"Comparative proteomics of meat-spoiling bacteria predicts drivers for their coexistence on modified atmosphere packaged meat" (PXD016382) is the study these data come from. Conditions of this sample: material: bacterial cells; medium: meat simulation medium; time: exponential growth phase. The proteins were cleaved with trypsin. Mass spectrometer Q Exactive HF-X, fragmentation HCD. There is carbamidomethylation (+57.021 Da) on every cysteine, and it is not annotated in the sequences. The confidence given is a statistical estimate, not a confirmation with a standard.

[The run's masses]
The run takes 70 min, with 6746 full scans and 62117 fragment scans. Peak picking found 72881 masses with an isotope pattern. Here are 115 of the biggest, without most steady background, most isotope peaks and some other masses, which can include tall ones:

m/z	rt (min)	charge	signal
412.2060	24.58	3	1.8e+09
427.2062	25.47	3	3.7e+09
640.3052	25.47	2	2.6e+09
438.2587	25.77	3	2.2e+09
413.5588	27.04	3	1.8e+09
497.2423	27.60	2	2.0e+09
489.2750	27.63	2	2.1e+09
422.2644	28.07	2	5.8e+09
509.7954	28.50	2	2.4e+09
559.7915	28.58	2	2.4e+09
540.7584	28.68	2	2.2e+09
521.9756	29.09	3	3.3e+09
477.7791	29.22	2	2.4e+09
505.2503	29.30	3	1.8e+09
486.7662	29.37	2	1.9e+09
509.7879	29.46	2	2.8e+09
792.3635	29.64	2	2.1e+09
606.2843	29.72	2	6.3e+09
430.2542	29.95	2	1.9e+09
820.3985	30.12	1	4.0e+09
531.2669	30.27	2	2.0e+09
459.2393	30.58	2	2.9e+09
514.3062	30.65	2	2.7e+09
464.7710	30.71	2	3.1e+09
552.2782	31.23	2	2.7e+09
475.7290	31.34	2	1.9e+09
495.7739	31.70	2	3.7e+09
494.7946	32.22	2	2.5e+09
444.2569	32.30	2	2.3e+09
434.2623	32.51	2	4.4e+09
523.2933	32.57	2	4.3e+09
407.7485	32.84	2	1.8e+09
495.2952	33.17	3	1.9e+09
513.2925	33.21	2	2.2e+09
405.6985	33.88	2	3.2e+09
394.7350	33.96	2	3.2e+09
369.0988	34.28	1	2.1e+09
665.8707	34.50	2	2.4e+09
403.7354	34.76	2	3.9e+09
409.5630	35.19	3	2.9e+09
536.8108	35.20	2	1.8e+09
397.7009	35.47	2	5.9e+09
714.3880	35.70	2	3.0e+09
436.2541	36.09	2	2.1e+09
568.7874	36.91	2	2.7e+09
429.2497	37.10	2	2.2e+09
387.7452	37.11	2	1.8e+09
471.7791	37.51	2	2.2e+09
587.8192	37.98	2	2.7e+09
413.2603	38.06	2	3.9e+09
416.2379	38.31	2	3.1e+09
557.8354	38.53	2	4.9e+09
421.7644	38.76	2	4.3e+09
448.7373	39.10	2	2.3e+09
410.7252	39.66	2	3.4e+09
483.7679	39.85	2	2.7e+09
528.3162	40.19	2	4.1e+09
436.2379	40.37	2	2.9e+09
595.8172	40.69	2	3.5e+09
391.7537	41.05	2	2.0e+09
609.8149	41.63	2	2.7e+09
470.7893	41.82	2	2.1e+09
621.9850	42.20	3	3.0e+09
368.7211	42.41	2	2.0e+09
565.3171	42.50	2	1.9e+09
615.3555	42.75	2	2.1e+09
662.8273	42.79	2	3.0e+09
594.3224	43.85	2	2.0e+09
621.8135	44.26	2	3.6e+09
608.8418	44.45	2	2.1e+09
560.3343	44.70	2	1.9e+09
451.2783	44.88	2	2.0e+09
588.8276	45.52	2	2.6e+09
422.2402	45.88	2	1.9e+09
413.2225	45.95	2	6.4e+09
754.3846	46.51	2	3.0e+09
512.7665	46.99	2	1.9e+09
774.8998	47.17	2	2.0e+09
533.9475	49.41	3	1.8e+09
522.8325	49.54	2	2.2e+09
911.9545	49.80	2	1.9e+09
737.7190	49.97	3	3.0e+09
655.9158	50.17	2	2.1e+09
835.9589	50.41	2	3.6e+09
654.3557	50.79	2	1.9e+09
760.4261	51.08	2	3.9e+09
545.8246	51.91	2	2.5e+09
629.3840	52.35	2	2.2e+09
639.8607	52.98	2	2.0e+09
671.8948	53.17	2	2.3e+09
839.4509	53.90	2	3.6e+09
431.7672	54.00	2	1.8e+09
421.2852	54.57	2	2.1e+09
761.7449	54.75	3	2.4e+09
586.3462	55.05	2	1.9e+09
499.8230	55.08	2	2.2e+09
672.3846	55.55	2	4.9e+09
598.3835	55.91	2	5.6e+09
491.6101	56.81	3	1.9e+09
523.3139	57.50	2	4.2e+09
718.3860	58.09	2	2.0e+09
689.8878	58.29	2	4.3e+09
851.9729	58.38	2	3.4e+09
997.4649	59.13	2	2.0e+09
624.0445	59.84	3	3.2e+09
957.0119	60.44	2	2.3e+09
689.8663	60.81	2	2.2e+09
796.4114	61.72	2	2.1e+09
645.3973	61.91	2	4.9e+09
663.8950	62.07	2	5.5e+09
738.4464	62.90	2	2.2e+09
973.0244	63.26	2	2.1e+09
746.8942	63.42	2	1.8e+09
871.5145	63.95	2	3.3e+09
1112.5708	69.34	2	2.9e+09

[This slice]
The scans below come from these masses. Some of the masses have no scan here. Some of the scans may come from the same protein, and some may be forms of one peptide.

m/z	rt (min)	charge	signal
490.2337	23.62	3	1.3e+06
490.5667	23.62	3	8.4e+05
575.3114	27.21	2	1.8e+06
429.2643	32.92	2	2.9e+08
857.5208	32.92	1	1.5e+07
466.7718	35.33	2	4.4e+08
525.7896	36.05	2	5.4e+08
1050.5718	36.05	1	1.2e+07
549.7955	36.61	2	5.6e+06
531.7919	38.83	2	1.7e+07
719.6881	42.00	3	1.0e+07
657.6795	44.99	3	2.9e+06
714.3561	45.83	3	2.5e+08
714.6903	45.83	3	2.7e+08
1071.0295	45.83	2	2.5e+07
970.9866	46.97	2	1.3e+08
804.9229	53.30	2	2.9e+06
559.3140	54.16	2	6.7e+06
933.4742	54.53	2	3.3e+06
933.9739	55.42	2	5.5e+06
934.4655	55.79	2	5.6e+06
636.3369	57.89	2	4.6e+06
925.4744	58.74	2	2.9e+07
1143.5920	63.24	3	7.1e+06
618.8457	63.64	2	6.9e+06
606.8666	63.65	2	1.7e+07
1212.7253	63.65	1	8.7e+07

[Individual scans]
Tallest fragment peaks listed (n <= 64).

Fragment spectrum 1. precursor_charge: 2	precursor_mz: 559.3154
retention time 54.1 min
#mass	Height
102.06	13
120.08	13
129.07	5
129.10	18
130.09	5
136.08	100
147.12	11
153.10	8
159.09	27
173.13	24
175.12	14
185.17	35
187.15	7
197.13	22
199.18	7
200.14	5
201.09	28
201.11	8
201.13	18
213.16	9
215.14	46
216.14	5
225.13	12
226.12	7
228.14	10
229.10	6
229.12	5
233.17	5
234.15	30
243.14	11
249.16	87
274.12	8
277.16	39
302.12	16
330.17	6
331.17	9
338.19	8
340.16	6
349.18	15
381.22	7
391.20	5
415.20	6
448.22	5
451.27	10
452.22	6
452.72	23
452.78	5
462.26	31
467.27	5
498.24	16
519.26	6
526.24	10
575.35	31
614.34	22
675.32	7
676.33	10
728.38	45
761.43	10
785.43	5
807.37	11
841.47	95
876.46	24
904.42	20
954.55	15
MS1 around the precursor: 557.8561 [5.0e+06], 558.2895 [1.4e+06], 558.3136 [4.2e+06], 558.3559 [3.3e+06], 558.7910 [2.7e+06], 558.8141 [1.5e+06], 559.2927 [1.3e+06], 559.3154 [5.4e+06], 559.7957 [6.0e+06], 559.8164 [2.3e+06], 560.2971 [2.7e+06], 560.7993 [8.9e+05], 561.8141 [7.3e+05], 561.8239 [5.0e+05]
Candidate sequences:
#1 YLLNYLYR | high, 99%
Source protein: 6-phospho-beta-glucosidase (CKN69_04130, A0A7Z8D2D8)
Identified fragments: Imm-Y at 136.08; y6 at 841.47; a2 at 249.16; y5 at 728.38; b2 at 277.16; y4 at 614.34; y7 at 954.55; y1 at 175.12; y3 at 451.27; y2 at 338.19; internal LNY at 391.20

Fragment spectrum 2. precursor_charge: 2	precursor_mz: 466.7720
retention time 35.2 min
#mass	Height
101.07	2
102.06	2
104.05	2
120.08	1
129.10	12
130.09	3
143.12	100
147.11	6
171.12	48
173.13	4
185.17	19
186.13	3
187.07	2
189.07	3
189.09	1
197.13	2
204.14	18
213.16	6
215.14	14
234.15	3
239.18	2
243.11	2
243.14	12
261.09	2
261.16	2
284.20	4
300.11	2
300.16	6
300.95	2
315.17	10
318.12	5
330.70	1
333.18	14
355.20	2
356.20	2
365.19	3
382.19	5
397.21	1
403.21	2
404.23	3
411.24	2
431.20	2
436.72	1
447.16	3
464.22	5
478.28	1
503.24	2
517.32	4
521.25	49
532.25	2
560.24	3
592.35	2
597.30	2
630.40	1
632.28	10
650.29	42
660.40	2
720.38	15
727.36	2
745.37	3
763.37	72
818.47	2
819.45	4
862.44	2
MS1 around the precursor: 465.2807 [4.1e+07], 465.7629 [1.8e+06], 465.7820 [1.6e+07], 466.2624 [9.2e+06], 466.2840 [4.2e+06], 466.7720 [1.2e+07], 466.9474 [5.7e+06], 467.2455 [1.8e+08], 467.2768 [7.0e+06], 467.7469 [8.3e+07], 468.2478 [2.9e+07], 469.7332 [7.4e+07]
Candidate sequences:
#1 IVGGQIMSK | medium, 80%
#2 IVGGQLMSK | very low, 10%
The I/L forms fit the peaks equally well.
Source protein: NADH oxidase (CKN69_08080, A0A7Z8G4T1)
Identified fragments (best match): a2 at 185.17; y7 at 720.38; y1-H2O at 129.10; y1 at 147.11; b2 at 213.16; y8 at 819.45; y3 at 365.19; y2 at 234.15; y1-NH3 at 130.09; Imm-Q at 101.07; Imm-M at 104.05; y4 at 478.28
Further peaks fit a co-eluting peptide: AVLEGMEGK (2+, m/z 467.25): b2 at 171.12; y2 at 204.14; b3 at 284.20; y3 at 333.18; y4 at 464.22; y5 at 521.25; y6 at 650.29; y7 at 763.37; y8 at 862.44

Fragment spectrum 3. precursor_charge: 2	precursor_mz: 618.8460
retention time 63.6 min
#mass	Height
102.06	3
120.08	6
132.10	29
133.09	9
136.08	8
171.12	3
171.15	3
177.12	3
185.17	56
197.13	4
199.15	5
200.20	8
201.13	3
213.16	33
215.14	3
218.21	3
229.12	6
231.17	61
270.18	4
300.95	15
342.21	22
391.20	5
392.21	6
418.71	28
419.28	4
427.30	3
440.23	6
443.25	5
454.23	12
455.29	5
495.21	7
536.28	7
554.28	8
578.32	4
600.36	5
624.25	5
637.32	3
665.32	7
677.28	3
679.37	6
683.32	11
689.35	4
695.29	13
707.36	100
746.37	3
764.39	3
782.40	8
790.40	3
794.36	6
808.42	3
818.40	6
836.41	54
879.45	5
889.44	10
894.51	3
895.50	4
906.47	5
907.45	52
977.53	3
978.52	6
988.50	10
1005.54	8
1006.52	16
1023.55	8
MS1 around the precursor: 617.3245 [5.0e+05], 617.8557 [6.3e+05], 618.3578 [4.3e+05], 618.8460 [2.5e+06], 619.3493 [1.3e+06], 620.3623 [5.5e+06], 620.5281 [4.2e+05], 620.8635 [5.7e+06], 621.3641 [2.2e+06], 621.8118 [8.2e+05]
Candidate sequences:
#1 LVEIVEEAVVI + an aluminium ion in place of three protons (+23.958 Da) (site open) | fairly high, 90%
Source protein: Small ribosomal subunit protein uS17 (rpsQ, A0A2R7ZTT8)
Identified fragments: b6 at 707.36; y2 at 231.17; a2 at 185.17; b7 at 836.41; b8 at 907.45; b2 at 213.16; y1 at 132.10; b3 at 342.21; b9 at 1006.52; y6 at 683.32; b8-H2O at 889.44; b9-H2O at 988.50; y7 at 782.40; internal EIVE(+23.96) at 495.21; y6-H2O at 665.32; b7-H2O at 818.40; internal VE at 229.12; a9 at 978.52; a6 at 679.37; b4 at 455.29; internal VV at 199.15; a8 at 879.45; b6-H2O at 689.35; internal AVV at 270.18; internal VV-CO at 171.15; internal AV at 171.12; y7-H2O at 764.39; Imm-E at 102.06; internal VE-CO at 201.13; a4 at 427.30

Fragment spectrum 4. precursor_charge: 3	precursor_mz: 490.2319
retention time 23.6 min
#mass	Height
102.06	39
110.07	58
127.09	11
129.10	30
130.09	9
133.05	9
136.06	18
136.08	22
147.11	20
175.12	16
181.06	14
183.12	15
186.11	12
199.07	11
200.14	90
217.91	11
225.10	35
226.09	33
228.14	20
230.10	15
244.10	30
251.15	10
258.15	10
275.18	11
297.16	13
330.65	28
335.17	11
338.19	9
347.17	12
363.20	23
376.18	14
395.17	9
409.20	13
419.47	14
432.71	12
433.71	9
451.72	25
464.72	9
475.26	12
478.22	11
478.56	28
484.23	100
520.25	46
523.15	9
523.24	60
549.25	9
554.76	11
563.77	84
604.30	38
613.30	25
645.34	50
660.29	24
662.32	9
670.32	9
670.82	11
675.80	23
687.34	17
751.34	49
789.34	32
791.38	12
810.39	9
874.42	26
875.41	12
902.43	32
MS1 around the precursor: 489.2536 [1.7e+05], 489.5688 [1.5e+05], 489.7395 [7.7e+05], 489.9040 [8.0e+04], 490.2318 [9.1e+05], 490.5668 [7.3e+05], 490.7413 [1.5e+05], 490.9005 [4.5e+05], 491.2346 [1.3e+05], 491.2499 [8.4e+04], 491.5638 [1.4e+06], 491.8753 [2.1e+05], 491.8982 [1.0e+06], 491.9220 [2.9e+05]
Candidate sequences:
#1 ENVSHLEHCSTR | high, 99%
Source protein: PTS system sucrose-specific EIIBCA component (MX635_09510, A0AAW8RG69)
Identified fragments: precursor-H2O(3+) at 484.23; y9(2+) at 563.77; y4 at 523.24; Imm-H at 110.07; y8(2+) at 520.25; a1 at 102.06; y10-H2O(2+) at 604.30; internal SH at 225.10; b2-H2O at 226.09; y6 at 789.34; y7 at 902.43; b2 at 244.10; y5(2+) at 330.65; y7(2+) at 451.72; y10(2+) at 613.30; y5 at 660.29; y3 at 363.20; y1 at 175.12; y9(3+) at 376.18; y10(3+) at 409.20; b7-H2O at 791.38; y11(2+) 13C at 670.82; y9-H2O(2+) at 554.76; internal HL at 251.15; internal SHL at 338.19; y6(2+) at 395.17; y11(2+) at 670.32; b8-H2O(2+) at 464.72; Imm-C(cam) at 133.05; b5-H2O at 549.25; b6-H2O at 662.32

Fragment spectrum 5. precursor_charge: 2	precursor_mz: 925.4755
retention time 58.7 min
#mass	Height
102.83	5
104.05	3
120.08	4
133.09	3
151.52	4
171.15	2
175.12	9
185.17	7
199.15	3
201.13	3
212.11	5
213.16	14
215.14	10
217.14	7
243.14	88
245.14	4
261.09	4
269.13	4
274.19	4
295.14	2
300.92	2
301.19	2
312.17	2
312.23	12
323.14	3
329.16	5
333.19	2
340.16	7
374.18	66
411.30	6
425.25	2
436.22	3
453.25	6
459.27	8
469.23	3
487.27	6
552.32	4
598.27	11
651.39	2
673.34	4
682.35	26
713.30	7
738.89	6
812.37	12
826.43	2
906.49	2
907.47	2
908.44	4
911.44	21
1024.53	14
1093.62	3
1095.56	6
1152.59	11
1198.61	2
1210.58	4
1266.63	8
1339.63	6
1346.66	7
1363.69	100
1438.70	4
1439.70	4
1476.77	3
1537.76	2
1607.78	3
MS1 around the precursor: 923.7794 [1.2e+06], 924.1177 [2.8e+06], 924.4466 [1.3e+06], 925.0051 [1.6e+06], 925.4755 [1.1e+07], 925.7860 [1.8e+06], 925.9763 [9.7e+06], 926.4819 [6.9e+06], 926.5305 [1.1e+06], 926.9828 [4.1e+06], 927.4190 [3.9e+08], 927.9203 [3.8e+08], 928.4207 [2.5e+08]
Candidate sequences:
#1 IEMLPNGAIVVDEYMR | high, 99%
Source protein: NADH oxidase (CKN69_08080, A0A7Z8G4T1)
Identified fragments: y12 at 1363.69; b2 at 243.14; b3 at 374.18; y12(2+) at 682.35; y7 at 911.44; y8 at 1024.53; y6 at 812.37; y4 at 598.27; y10 at 1152.59; a2 at 215.14; y1 at 175.12; a4 at 459.27; y11 at 1266.63; internal ML-CO at 217.14; y5 at 713.30; y12-NH3 at 1346.66; y13(2+) at 738.89; internal PNGAI at 453.25; y9 at 1095.56; b4 at 487.27; internal PN at 212.11; internal EM at 261.09; internal PNG at 269.13; internal ML at 245.14; y12-H2O(2+) at 673.34; internal PNGAIV at 552.32; y13 at 1476.77; Imm-M at 104.05; internal VV at 199.15; y3 at 469.23; internal VV-CO at 171.15; b8 at 826.43
Further peaks fit a co-eluting peptide: VLVVVEDTNDFATLSAR (2+, m/z 925.00): b2 at 213.16; b3 at 312.23; y3 at 333.19; b4 at 411.30; y11 at 1210.58; y12 at 1339.63; y13 at 1438.70; y14 at 1537.76

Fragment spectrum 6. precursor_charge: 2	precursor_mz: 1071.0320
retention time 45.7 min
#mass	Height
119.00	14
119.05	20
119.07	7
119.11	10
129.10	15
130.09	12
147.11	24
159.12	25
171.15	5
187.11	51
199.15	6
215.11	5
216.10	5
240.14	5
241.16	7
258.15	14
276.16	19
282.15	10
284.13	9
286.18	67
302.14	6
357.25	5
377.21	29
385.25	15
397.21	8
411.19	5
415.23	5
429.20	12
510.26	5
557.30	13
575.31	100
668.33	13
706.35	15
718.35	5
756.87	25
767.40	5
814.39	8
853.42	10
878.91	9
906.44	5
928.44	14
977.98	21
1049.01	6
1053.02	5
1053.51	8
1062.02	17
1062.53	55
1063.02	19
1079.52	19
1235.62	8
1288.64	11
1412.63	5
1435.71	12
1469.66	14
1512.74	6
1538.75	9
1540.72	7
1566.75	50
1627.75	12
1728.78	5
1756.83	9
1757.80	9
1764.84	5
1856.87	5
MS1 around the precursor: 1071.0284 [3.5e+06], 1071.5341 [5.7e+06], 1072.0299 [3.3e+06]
Candidate sequences:
#1 SVVVEDNYRPEFMPTTEK | high, 99%
Source protein: NADH oxidase (CKN69_08080, A0A7Z8G4T1)
Identified fragments: y5 at 575.31; b3 at 286.18; b9 at 1062.53; b2 at 187.11; b13 at 1566.75; y3 at 377.21; a2 at 159.12; y12(2+) at 756.87; y1 at 147.11; y16(2+) at 977.98; y9 at 1079.52; y2 at 276.16; precursor-H2O(2+) at 1062.02; y1-H2O at 129.10; y6 at 706.35; b4 at 385.25; y15(2+) at 928.44; y2-H2O at 258.15; y5-H2O at 557.30; internal PTTE at 429.20; y13 at 1627.75; b12 at 1435.71; y1-NH3 at 130.09; b11 at 1288.64; y7 at 853.42; a13 at 1538.75; y14(2+) at 878.91; y13(2+) at 814.39; y10 at 1235.62; y12 at 1512.74; internal VV at 199.15; b15 at 1764.84; a4 at 357.25; b8 at 906.44; internal VV-CO at 171.15

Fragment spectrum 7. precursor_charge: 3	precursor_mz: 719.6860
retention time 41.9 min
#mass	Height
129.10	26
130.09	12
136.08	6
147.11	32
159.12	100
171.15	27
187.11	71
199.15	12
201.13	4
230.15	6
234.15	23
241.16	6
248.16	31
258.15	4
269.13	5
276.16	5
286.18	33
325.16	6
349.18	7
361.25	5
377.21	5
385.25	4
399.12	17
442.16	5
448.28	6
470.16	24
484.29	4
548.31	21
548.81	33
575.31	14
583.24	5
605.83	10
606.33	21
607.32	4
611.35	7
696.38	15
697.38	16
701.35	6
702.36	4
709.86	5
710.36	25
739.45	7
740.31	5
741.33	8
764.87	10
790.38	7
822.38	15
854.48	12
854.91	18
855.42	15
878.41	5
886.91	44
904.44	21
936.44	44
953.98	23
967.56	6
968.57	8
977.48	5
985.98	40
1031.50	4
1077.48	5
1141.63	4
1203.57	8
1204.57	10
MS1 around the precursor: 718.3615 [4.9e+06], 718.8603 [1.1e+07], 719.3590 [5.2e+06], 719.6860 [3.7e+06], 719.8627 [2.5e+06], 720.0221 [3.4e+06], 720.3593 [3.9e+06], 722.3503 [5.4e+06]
Relative to scan 6, the neutral mass is about 15.99 Da heavier. The peaks in common include scan 6's b2, b3, b4, y1, y2, y3 and y5. Moved by the same mass, divided by the ion's charge: scan 6's y12(2+) to 764.87, y13(2+) to 822.38, y14(2+) to 886.91, y15(2+) to 936.44, y16(2+) to 985.98.
Candidate sequences:
#1 SVVVEDNYRPEFM(+15.99)PTTEK | high, 99%
Source protein: NADH oxidase (CKN69_08080, A0A7Z8G4T1)
Identified fragments: a2 at 159.12; b2 at 187.11; y14(2+) at 886.91; y15(2+) at 936.44; y16(2+) at 985.98; b3 at 286.18; y1 at 147.11; internal VV-CO at 171.15; y1-H2O at 129.10; y16-CH4SO(2+) at 953.98; y15-CH4SO(2+) at 904.44; y14-CH4SO(2+) at 854.91; y13(2+) at 822.38; y5 at 575.31; y1-NH3 at 130.09; internal VV at 199.15; y12(2+) at 764.87; y13-CH4SO(2+) at 790.38; Imm-Y at 136.08; y3 at 377.21; y2 at 276.16; b4 at 385.25; y2-H2O at 258.15

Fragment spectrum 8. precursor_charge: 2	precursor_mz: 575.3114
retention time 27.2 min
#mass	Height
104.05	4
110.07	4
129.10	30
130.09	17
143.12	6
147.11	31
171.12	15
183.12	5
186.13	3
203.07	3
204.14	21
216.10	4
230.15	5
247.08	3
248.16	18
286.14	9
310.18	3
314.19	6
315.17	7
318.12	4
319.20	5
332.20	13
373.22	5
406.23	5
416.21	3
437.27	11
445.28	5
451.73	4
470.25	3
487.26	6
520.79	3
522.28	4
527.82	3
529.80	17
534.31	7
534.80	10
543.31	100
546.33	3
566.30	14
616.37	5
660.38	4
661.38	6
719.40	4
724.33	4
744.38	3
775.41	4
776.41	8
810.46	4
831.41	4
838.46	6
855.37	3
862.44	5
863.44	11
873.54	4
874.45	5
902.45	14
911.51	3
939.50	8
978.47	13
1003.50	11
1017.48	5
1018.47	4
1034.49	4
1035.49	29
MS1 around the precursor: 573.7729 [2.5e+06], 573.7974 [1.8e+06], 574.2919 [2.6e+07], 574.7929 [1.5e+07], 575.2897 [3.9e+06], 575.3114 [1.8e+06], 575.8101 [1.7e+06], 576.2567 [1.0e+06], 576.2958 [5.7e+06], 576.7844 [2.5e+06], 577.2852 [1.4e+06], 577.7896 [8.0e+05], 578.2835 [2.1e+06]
Candidate sequences:
#1 M(+15.99)ETRPLSATK | high, 99%
Source protein: Small ribosomal subunit protein uS17 (rpsQ, A0A2R7ZTT8)
Identified fragments: precursor-CH4SO(2+) at 543.31; y1 at 147.11; y1-H2O at 129.10; y2 at 248.16; y1-NH3 at 130.09; b8 at 902.45; precursor-H2O(2+) at 566.30; b9 at 1003.50; y8(2+) at 437.27; b9-CH4SO at 939.50; b8-CH4SO at 838.46; y3 at 319.20; a8 at 874.45; y2-H2O at 230.15; y6 at 616.37; y4 at 406.23; Imm-M at 104.05; b7 at 831.41; b8(2+) at 451.73; b7(2+) at 416.21; b6 at 744.38

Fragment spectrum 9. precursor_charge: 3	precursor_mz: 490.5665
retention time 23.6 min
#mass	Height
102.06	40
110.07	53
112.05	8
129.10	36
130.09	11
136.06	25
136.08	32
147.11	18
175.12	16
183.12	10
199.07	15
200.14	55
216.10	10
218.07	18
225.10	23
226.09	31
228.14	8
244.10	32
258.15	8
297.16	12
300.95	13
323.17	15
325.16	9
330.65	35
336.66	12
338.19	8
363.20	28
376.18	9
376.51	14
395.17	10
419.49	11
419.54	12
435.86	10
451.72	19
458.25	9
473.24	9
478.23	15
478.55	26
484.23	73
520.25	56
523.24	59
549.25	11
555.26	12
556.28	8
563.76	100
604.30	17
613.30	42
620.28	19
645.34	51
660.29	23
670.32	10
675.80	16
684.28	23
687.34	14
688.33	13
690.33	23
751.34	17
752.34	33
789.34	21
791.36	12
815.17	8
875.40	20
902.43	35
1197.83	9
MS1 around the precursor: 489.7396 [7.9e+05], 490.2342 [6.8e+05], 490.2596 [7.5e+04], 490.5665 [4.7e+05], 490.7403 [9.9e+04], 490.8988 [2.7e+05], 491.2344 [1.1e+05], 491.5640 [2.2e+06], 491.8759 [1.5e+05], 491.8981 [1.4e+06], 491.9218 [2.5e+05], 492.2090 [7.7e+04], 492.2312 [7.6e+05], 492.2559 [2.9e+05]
Candidate sequences:
#1 ENVSHLEHCSTR via the M+1 peak | high, 99%
Source protein: PTS system sucrose-specific EIIBCA component (MX635_09510, A0AAW8RG69)
Identified fragments: y9(2+) at 563.76; precursor-H2O(3+) at 484.23; y4 at 523.24; y8(2+) at 520.25; Imm-H at 110.07; y10(2+) at 613.30; a1 at 102.06; y7 at 902.43; y5(2+) at 330.65; b2 at 244.10; b2-H2O at 226.09; y3 at 363.20; y5 at 660.29; internal SH at 225.10; y6 at 789.34; y7(2+) at 451.72; y10-H2O(2+) at 604.30; y1 at 175.12; y9(3+) 13C at 376.51; y9-NH3(2+) at 555.26; b5-H2O at 549.25; a2 at 216.10; y11(2+) at 670.32; y6(2+) at 395.17; b3-H2O at 325.16; y9(3+) at 376.18; internal SHL at 338.19

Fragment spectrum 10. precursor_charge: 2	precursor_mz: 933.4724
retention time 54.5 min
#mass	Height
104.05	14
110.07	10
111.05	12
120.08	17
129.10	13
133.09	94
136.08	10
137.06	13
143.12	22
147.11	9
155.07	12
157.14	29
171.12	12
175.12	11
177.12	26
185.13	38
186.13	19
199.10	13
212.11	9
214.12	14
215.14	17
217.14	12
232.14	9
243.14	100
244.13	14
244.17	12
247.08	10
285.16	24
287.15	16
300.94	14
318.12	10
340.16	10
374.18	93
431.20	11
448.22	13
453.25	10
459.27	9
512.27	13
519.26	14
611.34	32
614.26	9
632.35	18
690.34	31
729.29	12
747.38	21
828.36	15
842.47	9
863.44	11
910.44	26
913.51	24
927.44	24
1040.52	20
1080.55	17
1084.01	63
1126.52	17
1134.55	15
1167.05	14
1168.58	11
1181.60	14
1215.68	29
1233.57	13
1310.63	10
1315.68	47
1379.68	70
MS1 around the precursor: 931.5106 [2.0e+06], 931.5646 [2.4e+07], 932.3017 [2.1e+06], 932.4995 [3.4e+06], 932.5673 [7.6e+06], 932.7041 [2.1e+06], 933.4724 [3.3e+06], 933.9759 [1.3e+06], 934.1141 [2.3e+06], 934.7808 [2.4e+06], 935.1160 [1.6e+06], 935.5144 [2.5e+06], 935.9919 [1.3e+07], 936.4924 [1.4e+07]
Compared with scan 5, this peptide measures about 15.99 Da heavier. Shared peaks include scan 5's b2, b3 and y1. Shifted by that mass: scan 5's y4 to 614.26, y5 to 729.29, y6 to 828.36, y7 to 927.44, y8 to 1040.52.
Candidate sequences:
#1 IEMLPNGAIVVDEYM(+15.99)R | high, 99%
Source protein: NADH oxidase (CKN69_08080, A0A7Z8G4T1)
Identified fragments: b2 at 243.14; b3 at 374.18; y12 at 1379.68; y12-CH4SO at 1315.68; y12(2+) at 690.34; y7 at 927.44; y8 at 1040.52; a2 at 215.14; y6 at 828.36; Imm-M at 104.05; y5 at 729.29; y10 at 1168.58; y1 at 175.12; y7-CH4SO at 863.44; internal PNGAI at 453.25; Imm-Y at 136.08; internal PNGA at 340.16; y4 at 614.26

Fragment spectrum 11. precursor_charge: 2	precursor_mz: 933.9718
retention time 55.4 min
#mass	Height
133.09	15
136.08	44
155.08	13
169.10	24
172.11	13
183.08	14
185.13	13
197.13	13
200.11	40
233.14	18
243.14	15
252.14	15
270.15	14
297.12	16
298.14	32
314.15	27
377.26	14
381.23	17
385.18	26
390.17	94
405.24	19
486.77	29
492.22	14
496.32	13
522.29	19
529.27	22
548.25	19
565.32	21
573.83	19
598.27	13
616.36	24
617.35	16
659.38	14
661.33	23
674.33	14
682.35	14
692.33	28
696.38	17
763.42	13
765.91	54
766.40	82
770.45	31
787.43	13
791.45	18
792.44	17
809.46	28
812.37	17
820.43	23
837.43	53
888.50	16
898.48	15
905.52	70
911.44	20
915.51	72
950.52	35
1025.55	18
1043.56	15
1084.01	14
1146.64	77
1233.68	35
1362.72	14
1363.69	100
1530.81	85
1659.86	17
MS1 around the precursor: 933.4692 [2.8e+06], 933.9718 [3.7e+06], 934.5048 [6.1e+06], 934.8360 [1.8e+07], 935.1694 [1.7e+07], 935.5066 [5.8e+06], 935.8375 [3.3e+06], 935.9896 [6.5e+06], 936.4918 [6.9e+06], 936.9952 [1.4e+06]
Candidate sequences:
#1 IEM(+15.99)LPNGAIVVDEYMR via the M+1 peak | medium, 70%
Source protein: NADH oxidase (CKN69_08080, A0A7Z8G4T1), if the peptide is right
Identified fragments: y12 at 1363.69; b3 at 390.17; Imm-Y at 136.08; y7 at 911.44; y6 at 812.37; b2 at 243.14; y12(2+) at 682.35; y4 at 598.27

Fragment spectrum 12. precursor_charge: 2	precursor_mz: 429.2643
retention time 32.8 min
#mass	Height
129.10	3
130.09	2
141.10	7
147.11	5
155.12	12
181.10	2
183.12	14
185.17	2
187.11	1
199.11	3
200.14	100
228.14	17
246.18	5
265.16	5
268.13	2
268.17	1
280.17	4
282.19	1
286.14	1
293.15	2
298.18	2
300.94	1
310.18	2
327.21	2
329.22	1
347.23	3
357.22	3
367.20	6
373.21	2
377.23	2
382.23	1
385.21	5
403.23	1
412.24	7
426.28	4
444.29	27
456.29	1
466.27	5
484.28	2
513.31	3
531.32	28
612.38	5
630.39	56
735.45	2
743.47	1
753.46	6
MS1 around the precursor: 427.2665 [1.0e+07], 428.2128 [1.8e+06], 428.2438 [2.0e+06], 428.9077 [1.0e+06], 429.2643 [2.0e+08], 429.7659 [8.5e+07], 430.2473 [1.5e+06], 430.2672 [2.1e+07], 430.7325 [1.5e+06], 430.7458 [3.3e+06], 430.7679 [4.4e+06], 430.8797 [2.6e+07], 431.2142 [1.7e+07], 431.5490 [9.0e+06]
Candidate sequences:
#1 NIVSPTVK | high, 99%
Source protein: NADH oxidase (CKN69_08080, A0A7Z8G4T1)
Identified fragments: a2 at 200.14; y6 at 630.39; y5 at 531.32; y4 at 444.29; b2 at 228.14; y2 at 246.18; internal VSPT at 385.21; y6-H2O at 612.38; y1 at 147.11; internal PTV-H2O at 280.17; y4-H2O at 426.28; y5-H2O at 513.31; internal PT at 199.11; y1-H2O at 129.10; y3 at 347.23; internal PTV at 298.18; b3 at 327.21; b3-NH3 at 310.18; internal PT-H2O at 181.10; y1-NH3 at 130.09; internal SPT-H2O at 268.13; internal SPT at 286.14; y7 at 743.47; internal VS at 187.11; y3-H2O at 329.22

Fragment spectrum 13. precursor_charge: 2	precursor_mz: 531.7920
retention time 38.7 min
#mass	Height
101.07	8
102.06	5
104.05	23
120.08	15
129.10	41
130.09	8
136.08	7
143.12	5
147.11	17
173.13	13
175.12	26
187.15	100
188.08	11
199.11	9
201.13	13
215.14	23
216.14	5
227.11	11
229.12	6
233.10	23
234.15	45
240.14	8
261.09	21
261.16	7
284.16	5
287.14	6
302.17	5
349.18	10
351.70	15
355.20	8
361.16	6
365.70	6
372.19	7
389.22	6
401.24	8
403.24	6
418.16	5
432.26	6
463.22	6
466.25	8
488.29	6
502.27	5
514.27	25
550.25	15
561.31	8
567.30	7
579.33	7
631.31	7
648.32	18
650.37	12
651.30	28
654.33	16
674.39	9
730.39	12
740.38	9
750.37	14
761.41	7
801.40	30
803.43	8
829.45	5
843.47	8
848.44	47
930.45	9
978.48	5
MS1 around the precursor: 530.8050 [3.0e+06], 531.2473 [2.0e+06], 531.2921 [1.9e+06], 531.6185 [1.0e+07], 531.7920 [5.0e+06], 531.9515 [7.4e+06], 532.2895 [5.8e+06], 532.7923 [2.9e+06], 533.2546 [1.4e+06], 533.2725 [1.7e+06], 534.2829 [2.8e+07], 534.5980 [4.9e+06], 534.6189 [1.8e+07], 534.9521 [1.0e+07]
Candidate sequences:
#1 TLSLCVQNK | high, 99%
Source protein: NADH oxidase (CKN69_08080, A0A7Z8G4T1)
Identified fragments: a2 at 187.15; y7 at 848.44; y1-H2O at 129.10; b2 at 215.14; y5 at 648.32; y1 at 147.11; Imm-Q at 101.07; y1-NH3 at 130.09; y6 at 761.41; y3-NH3 at 372.19; y2 at 261.16; y4 at 488.29; internal SLC at 361.16; y3 at 389.22; b3-H2O at 284.16; b3 at 302.17

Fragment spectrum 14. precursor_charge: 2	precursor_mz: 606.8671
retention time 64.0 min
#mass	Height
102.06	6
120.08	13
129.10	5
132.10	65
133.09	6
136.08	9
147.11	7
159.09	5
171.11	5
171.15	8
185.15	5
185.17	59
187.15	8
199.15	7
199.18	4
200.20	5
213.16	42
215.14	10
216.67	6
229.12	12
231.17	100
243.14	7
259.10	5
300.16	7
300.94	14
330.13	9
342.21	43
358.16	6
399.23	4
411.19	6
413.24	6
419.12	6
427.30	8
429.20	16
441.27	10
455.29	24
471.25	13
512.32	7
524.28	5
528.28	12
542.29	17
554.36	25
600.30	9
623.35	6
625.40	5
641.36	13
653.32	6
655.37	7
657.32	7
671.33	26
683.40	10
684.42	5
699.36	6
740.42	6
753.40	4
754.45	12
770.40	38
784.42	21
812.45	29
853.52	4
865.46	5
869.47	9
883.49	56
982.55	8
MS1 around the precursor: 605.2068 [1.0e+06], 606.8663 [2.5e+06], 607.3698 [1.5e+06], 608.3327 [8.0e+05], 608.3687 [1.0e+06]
Against scan 3, this peptide measures about 23.96 Da lighter. The peaks in common include that scan's b2, b3, b4, y1 and y2. Shifted by that mass: scan 3's b6 to 683.40, b7 to 812.45, b8 to 883.49.
Candidate sequences:
#1 LVEIVEEAVVI | high, 99%
Source protein: Small ribosomal subunit protein uS17 (rpsQ, A0A2R7ZTT8)
Identified fragments: y2 at 231.17; y1 at 132.10; a2 at 185.17; b8 at 883.49; b3 at 342.21; b2 at 213.16; b7 at 812.45; b5 at 554.36; b4 at 455.29; internal VEEA at 429.20; y6-H2O at 641.36; internal EIVE at 471.25; internal VE at 229.12; b6 at 683.40; internal VEIV at 441.27; internal EI-CO at 215.14; internal EEA at 330.13; internal VV-CO at 171.15; a4 at 427.30; internal VV at 199.15; internal EI at 243.14; y5-H2O at 512.32; internal EAV at 300.16; Imm-E at 102.06; y7-H2O at 740.42; internal VEE at 358.16; internal AV at 171.11; internal EE at 259.10; internal EAVV at 399.23; y8-H2O at 853.52

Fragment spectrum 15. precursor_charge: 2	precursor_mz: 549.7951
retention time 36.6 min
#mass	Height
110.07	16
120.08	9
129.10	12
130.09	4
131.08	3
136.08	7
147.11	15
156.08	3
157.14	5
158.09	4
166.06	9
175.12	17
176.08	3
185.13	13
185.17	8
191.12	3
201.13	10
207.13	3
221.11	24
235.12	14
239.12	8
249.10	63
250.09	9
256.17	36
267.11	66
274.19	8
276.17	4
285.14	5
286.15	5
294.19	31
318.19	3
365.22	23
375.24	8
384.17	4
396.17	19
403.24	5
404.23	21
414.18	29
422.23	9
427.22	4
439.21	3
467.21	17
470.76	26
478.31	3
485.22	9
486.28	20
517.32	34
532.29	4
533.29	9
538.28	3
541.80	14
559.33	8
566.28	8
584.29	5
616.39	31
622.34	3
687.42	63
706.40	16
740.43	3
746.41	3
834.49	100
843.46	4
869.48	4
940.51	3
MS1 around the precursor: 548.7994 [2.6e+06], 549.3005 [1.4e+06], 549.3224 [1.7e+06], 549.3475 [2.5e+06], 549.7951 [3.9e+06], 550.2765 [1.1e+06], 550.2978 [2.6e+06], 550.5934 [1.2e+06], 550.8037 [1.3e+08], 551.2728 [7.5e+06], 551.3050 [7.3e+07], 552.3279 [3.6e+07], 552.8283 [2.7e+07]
Candidate sequences:
#1 SAPHFGVEVR | fairly high, 90%
Source protein: NADH oxidase (CKN69_08080, A0A7Z8G4T1)
Identified fragments: y8(2+) at 470.76; y1 at 175.12; Imm-H at 110.07; y6 at 706.40; y7(2+) at 422.23; Imm-F at 120.08; y5 at 559.33; y2 at 274.19; y3 at 403.24; y7 at 843.46; y1-NH3 at 158.09; a2 at 131.08; y8 at 940.51

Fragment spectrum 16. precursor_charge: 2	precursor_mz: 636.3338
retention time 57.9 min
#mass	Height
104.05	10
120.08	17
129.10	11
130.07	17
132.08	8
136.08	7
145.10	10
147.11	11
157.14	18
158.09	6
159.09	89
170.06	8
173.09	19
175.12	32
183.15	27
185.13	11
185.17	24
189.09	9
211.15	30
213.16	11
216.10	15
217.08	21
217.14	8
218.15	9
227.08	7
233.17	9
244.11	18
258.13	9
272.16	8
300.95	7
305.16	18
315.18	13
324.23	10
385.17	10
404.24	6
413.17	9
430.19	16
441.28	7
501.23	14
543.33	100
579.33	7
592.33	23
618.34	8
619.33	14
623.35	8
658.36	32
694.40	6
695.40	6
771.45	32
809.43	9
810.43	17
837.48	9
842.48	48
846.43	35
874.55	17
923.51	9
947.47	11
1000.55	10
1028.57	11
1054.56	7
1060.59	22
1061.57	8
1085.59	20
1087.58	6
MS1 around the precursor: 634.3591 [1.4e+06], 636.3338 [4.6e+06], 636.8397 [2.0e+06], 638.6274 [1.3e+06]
Candidate sequences:
#1 WGWAIDPTGLR | fairly high, 90%
Source protein: 6-phospho-beta-glucosidase (CKN69_04130, A0A7Z8D2D8)
Identified fragments: y5 at 543.33; Imm-W at 159.09; y8 at 842.48; y7 at 771.45; y6 at 658.36; y1 at 175.12; y10 at 1085.59; internal AI-CO at 157.14; b2 at 244.11; b3 at 430.19; b4 at 501.23; internal AI at 185.13; y9 at 1028.57; internal WA at 258.13; internal TGL at 272.16; y1-NH3 at 158.09

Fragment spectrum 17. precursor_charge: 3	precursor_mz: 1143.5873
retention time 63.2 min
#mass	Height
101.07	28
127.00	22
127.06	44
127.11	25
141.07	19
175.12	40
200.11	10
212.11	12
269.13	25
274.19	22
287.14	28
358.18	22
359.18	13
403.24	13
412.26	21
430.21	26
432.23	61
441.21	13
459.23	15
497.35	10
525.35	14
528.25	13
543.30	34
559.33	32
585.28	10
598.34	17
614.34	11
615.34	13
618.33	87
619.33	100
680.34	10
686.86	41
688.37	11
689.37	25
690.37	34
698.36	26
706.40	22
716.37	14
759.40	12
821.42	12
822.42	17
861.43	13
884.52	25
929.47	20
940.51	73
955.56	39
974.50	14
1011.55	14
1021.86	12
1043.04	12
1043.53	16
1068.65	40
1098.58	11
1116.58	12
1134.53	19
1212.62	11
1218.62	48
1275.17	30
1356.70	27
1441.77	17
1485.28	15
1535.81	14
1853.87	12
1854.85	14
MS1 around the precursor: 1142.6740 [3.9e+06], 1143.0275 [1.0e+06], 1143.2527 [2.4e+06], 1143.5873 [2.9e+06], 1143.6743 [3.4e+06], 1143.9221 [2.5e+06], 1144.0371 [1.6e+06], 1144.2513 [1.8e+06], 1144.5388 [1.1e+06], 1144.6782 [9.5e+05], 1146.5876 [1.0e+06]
Candidate sequences:
#1 GTQATSGLYLFGFNIGSTGLTENSAPHFGVEVR via the M+1 peak | high, 99%
Source protein: NADH oxidase (CKN69_08080, A0A7Z8G4T1)
Identified fragments: y8 at 940.51; internal GFNI at 432.23; y23(2+) at 1218.62; y1 at 175.12; y6-NH3 13C at 690.37; y5 at 559.33; y24(2+) at 1275.17; b3 at 287.14; Imm-Q at 101.07; y25(2+) at 1356.70; b8-H2O at 698.36; b3-H2O at 269.13; y6-NH3 at 689.37; y2 at 274.19; b4 at 358.18; y6 at 706.40; y18(2+) at 929.47; b2-H2O at 141.07; b5 at 459.23; b8 at 716.37; b10-H2O at 974.50; y9 at 1011.55; b9-H2O at 861.43; b5-H2O at 441.21; b6-H2O at 528.25; y3 at 403.24; y21(2+) at 1116.58; y20(2+) at 1043.04; y11 at 1212.62; a8 at 688.37; y10 at 1098.58; b7-H2O at 585.28

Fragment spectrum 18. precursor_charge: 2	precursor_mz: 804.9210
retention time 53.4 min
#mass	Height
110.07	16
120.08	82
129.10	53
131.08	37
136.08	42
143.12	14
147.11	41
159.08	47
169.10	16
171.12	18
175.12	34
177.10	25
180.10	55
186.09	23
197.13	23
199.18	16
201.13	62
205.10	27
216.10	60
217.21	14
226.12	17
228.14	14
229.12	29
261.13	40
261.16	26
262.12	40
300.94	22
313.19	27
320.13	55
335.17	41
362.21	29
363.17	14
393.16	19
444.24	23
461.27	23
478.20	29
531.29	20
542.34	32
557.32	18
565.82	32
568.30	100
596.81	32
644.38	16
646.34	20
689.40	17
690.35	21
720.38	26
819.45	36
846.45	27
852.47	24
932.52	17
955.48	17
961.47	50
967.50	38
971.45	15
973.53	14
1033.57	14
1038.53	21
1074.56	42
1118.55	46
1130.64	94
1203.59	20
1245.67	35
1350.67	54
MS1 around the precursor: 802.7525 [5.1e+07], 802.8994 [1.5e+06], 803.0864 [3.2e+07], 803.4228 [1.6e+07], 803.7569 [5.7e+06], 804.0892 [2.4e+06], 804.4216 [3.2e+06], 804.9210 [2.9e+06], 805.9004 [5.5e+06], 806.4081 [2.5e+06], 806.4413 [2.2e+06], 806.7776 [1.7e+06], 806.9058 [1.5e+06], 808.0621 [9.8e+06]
Candidate sequences:
#1 SAGFDPTIVCVVTNK via the M+1 peak | high, 99%
Source protein: PTS system sucrose-specific EIIBCA component (MX635_09510, A0AAW8RG69)
Identified fragments: y10 at 1130.64; Imm-F at 120.08; b3 at 216.10; internal GFD at 320.13; y1-H2O at 129.10; b2 at 159.08; a4 at 335.17; y1 at 147.11; a2 at 131.08; y7 at 819.45; y11 at 1245.67; y5-H2O at 542.34; y10(2+) at 565.82; y3 at 362.21; b5 at 478.20; y2 at 261.16; y6 at 720.38; y4 at 461.27; y10-NH3(2+) at 557.32; y8 at 932.52; y9 at 1033.57; b4 at 363.17

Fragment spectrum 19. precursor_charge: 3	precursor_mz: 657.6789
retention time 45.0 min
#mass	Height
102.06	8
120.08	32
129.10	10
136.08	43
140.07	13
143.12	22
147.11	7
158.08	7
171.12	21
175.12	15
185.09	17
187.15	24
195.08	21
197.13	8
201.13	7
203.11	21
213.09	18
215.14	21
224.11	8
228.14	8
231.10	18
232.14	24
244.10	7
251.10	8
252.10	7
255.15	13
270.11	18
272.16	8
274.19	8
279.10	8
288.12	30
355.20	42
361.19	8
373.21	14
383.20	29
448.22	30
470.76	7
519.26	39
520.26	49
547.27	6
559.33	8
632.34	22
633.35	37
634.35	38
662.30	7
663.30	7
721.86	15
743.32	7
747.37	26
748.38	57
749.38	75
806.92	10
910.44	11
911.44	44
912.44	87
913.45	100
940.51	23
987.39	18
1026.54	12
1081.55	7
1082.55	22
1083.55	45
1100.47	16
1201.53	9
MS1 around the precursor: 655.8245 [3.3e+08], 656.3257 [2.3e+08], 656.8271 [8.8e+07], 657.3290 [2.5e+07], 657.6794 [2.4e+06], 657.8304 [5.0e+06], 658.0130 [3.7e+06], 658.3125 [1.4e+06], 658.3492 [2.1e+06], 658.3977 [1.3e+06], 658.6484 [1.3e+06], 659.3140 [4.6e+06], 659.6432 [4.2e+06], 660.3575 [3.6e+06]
Relative to scan 15, this peptide measures about 872.44 Da heavier. Recurring here: scan 15's y1, y2, y5, y8 and y8(2+).
Candidate sequences:
#1 IGSTGLTENSAPHFGVEVR | fairly high, 85%
Source protein: NADH oxidase (CKN69_08080, A0A7Z8G4T1)
Identified fragments: Imm-F at 120.08; y8 at 940.51; a2 at 143.12; b2 at 171.12; y1 at 175.12; y13(2+) at 721.86; y15(2+) at 806.92; y2 at 274.19; Imm-E at 102.06; y5 at 559.33; y10-NH3 at 1081.55; y8(2+) at 470.76

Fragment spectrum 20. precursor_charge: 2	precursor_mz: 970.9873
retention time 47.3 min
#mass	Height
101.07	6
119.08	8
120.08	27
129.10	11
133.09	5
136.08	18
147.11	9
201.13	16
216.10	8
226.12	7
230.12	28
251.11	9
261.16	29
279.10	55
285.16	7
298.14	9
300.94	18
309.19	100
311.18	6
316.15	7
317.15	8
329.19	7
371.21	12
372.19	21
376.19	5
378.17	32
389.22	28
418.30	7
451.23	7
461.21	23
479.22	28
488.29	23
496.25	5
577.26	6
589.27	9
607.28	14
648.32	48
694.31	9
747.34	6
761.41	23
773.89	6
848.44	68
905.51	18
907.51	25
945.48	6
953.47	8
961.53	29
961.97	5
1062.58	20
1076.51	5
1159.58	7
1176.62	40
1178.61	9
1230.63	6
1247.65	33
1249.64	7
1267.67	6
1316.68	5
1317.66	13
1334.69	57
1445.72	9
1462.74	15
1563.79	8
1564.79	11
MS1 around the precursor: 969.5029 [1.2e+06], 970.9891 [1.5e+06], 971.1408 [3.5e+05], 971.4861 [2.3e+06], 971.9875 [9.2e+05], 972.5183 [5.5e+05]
Relative to scan 13, this peptide measures about 878.39 Da heavier. Recurring here: scan 13's y1, y2, y3, y4, y5, y6 and y7.
Candidate sequences:
#1 YDVTQSANTLSLCVQNK | high, 99%
Source protein: NADH oxidase (CKN69_08080, A0A7Z8G4T1)
Identified fragments: y7 at 848.44; y12 at 1334.69; b2 at 279.10; y5 at 648.32; y10 at 1176.62; y11 at 1247.65; b3 at 378.17; y2 at 261.16; y8 at 961.53; internal TQ at 230.12; b4 at 479.22; y3 at 389.22; b4-H2O at 461.21; y4 at 488.29; y6 at 761.41; y3-NH3 at 372.19; y9 at 1062.58; Imm-Y at 136.08; internal VT at 201.13; y13 at 1462.74; b5 at 607.28; y12-NH3 at 1317.66; y3-H2O at 371.21; y1-H2O at 129.10; internal DVT-H2O at 298.14; b6 at 694.31; y1 at 147.11; a2 at 251.11; y13-NH3 at 1445.72; b5-H2O at 589.27; internal TQS at 317.15; internal QS at 216.10; internal VTQ at 329.19; a4 at 451.23; internal DVT at 316.15; b7-H2O at 747.34; y14-NH3(2+) at 773.89; y11-NH3 at 1230.63; internal VTQ-H2O at 311.18; Imm-Q at 101.07; precursor-H2O(2+) at 961.97; y12-H2O at 1316.68; b10-NH3 at 1076.51

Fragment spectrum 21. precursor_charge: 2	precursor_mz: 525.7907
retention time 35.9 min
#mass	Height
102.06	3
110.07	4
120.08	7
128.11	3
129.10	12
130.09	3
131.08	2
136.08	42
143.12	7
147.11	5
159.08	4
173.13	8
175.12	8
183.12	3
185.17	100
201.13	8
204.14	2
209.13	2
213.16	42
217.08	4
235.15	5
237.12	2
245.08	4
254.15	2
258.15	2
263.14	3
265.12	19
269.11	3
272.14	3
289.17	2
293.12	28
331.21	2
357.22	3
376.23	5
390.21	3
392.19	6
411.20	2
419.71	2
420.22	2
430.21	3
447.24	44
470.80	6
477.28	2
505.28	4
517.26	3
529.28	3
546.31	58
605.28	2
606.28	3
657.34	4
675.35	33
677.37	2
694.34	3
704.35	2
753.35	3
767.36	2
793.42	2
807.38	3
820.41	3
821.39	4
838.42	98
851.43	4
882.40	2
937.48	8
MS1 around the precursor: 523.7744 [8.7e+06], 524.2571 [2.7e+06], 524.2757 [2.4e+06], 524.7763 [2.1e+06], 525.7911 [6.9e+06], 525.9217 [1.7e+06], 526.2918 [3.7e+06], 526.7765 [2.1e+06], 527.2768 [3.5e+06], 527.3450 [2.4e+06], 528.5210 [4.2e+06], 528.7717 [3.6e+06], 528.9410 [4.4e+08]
Candidate sequences:
#1 LVYEVGTNR | high, 99%
Source protein: NADH oxidase (CKN69_08080, A0A7Z8G4T1)
Identified fragments: a2 at 185.17; y7 at 838.42; y5 at 546.31; y4 at 447.24; Imm-Y at 136.08; b2 at 213.16; y6 at 675.35; internal YE at 293.12; internal YE-CO at 265.12; y8 at 937.48; y1 at 175.12; internal VYE at 392.19; b3 at 376.23; internal VY-CO at 235.15; internal GT at 159.08; y6-H2O at 657.34; y7-NH3 at 821.39; b4 at 505.28; y3 at 390.21; internal VY at 263.14; y4-NH3 at 430.21; y5-NH3 at 529.28; y2-NH3 at 272.14; y7-H2O at 820.41; Imm-E at 102.06; internal VGT at 258.15; internal GT-CO at 131.08; y7(2+) at 419.71; a4 at 477.28; y2 at 289.17; y7-NH3(2+) at 411.20

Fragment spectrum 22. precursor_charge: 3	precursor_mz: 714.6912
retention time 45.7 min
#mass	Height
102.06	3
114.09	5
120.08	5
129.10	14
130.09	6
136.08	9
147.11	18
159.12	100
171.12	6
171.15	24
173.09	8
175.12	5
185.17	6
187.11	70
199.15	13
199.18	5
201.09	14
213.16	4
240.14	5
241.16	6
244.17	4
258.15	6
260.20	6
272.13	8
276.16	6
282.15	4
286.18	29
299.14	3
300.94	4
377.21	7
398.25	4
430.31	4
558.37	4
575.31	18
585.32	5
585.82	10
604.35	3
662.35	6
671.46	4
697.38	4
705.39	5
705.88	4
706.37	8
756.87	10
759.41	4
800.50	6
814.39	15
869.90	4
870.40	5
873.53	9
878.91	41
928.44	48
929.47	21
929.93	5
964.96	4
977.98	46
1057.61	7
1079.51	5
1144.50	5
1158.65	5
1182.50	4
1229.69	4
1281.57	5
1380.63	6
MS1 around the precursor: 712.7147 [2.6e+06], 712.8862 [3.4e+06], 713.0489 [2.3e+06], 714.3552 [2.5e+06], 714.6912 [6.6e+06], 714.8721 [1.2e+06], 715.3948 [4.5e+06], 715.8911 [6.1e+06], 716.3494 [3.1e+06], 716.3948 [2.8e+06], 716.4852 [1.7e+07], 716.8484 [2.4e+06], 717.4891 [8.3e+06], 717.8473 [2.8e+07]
Candidate sequences:
#1 SVVVEDNYRPEFMPTTEK via the M+1 peak | high, 99%
Source protein: NADH oxidase (CKN69_08080, A0A7Z8G4T1)
Identified fragments: a2 at 159.12; b2 at 187.11; y15(2+) at 928.44; y16(2+) at 977.98; y14(2+) at 878.91; b3 at 286.18; internal VV-CO at 171.15; y5 at 575.31; y1 at 147.11; y13(2+) at 814.39; y1-H2O at 129.10; internal VV at 199.15; y12(2+) at 756.87; Imm-Y at 136.08; y3 at 377.21; y1-NH3 at 130.09; y2 at 276.16; y2-H2O at 258.15; y9 at 1079.51; y14-NH3(2+) at 870.40; Imm-F at 120.08; y14-H2O(2+) at 869.90; Imm-E at 102.06

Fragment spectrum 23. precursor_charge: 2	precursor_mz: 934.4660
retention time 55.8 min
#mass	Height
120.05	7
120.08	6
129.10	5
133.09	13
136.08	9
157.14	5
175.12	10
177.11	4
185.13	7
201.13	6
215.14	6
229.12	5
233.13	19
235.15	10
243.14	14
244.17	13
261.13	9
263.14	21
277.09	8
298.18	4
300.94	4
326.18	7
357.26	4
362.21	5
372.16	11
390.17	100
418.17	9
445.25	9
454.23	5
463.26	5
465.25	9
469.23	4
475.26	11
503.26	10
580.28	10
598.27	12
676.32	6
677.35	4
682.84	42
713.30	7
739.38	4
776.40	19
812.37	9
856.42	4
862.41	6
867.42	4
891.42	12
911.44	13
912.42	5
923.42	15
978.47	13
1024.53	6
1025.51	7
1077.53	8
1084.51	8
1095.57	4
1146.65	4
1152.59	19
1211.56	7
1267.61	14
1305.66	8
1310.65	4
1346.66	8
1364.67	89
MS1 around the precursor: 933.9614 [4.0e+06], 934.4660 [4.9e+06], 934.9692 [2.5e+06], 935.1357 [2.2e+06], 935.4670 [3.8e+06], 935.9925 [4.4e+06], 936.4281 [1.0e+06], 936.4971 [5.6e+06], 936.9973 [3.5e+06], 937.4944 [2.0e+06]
Candidate sequences:
#1 IEM(+15.99)LPN(+0.98)GAIVVDEYMR via the M+1 peak | fairly high, 90%
Source protein: NADH oxidase (CKN69_08080, A0A7Z8G4T1)
Identified fragments: b3 at 390.17; y12 at 1364.67; y12(2+) at 682.84; y10 at 1152.59; internal M(+15.99)L-CO at 233.13; b2 at 243.14; y11 at 1267.61; y7 at 911.44; y4 at 598.27; b3-H2O at 372.16; a4 at 475.26; b4 at 503.26; y1 at 175.12; Imm-Y at 136.08; internal M(+15.99)L at 261.13; y6 at 812.37; y12-H2O at 1346.66; internal EM(+15.99) at 277.09; y5 at 713.30; b3-CH4SO at 326.18; internal AI at 185.13; y8 at 1024.53; a2 at 215.14; internal AI-CO at 157.14; internal PN(+0.98)GAI at 454.23; y13(2+) at 739.38; y9 at 1095.57; y3 at 469.23

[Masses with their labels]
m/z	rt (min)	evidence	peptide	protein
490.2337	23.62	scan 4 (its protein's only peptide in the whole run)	ENVSHLEHCSTR	PTS system sucrose-specific EIIBCA component (A0AAW8RG69) (rests on one peptide)
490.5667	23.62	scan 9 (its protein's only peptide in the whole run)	ENVSHLEHCSTR via the M+1 peak	PTS system sucrose-specific EIIBCA component (A0AAW8RG69) (rests on one peptide)
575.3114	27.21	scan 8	M(+15.99)ETRPLSATK	rpsQ
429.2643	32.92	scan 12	NIVSPTVK	NADH oxidase (A0A7Z8G4T1)
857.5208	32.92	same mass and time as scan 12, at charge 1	NIVSPTVK	NADH oxidase (A0A7Z8G4T1)
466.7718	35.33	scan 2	IVGGQIMSK (I or L uncertain)	NADH oxidase (A0A7Z8G4T1)
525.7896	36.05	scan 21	LVYEVGTNR	NADH oxidase (A0A7Z8G4T1)
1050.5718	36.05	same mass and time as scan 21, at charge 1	LVYEVGTNR	NADH oxidase (A0A7Z8G4T1)
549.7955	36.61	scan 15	SAPHFGVEVR	NADH oxidase (A0A7Z8G4T1)
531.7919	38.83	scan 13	TLSLCVQNK	NADH oxidase (A0A7Z8G4T1)
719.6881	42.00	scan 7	SVVVEDNYRPEFM(+15.99)PTTEK	NADH oxidase (A0A7Z8G4T1)
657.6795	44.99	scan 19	IGSTGLTENSAPHFGVEVR	NADH oxidase (A0A7Z8G4T1)
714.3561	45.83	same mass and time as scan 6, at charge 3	SVVVEDNYRPEFMPTTEK	NADH oxidase (A0A7Z8G4T1)
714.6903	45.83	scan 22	SVVVEDNYRPEFMPTTEK via the M+1 peak	NADH oxidase (A0A7Z8G4T1)
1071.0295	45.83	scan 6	SVVVEDNYRPEFMPTTEK	NADH oxidase (A0A7Z8G4T1)
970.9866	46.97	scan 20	YDVTQSANTLSLCVQNK	NADH oxidase (A0A7Z8G4T1)
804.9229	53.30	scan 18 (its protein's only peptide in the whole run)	SAGFDPTIVCVVTNK via the M+1 peak	PTS system sucrose-specific EIIBCA component (A0AAW8RG69) (rests on one peptide)
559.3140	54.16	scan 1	YLLNYLYR	6-phospho-beta-glucosidase (A0A7Z8D2D8)
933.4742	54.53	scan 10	IEMLPNGAIVVDEYM(+15.99)R	NADH oxidase (A0A7Z8G4T1)
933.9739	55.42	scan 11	IEM(+15.99)LPNGAIVVDEYMR via the M+1 peak (uncertain)	NADH oxidase (A0A7Z8G4T1), if the peptide is right
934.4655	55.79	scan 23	IEM(+15.99)LPN(+0.98)GAIVVDEYMR via the M+1 peak	NADH oxidase (A0A7Z8G4T1)
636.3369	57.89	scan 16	WGWAIDPTGLR	6-phospho-beta-glucosidase (A0A7Z8D2D8)
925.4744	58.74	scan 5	IEMLPNGAIVVDEYMR	NADH oxidase (A0A7Z8G4T1)
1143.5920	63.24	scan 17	GTQATSGLYLFGFNIGSTGLTENSAPHFGVEVR via the M+1 peak	NADH oxidase (A0A7Z8G4T1)
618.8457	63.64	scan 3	LVEIVEEAVVI with an aluminium ion in place of three protons (+23.958 Da); the site is not settled	rpsQ
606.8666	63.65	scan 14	LVEIVEEAVVI	rpsQ
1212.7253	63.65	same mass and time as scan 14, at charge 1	LVEIVEEAVVI	rpsQ

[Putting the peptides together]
- Scans 1 and 16: 2 peptides of 6-phospho-beta-glucosidase (CKN69_04130, A0A7Z8D2D8). These scans cover residues 344-362 of its 473 residues.
- Scans 2, 5, 6, 7, 10, 12, 13, 15, 17, 19, 20, 21, 22 and 23: 10 peptides of NADH oxidase (CKN69_08080, A0A7Z8G4T1). These scans cover residues 255-270, 312-319, 322-372 and 377-411 of its 451 residues. Scan 11 may belong here too.
- Scans 3, 8 and 14: 2 peptides of Small ribosomal subunit protein uS17 (rpsQ, A0A2R7ZTT8). These scans cover residues 65-74 and 78-88 of its 88 residues.
- Scans 4, 9 and 18: 2 peptides of PTS system sucrose-specific EIIBCA component (MX635_09510, A0AAW8RG69). These scans cover residues 18-29 and 571-585 of its 612 residues.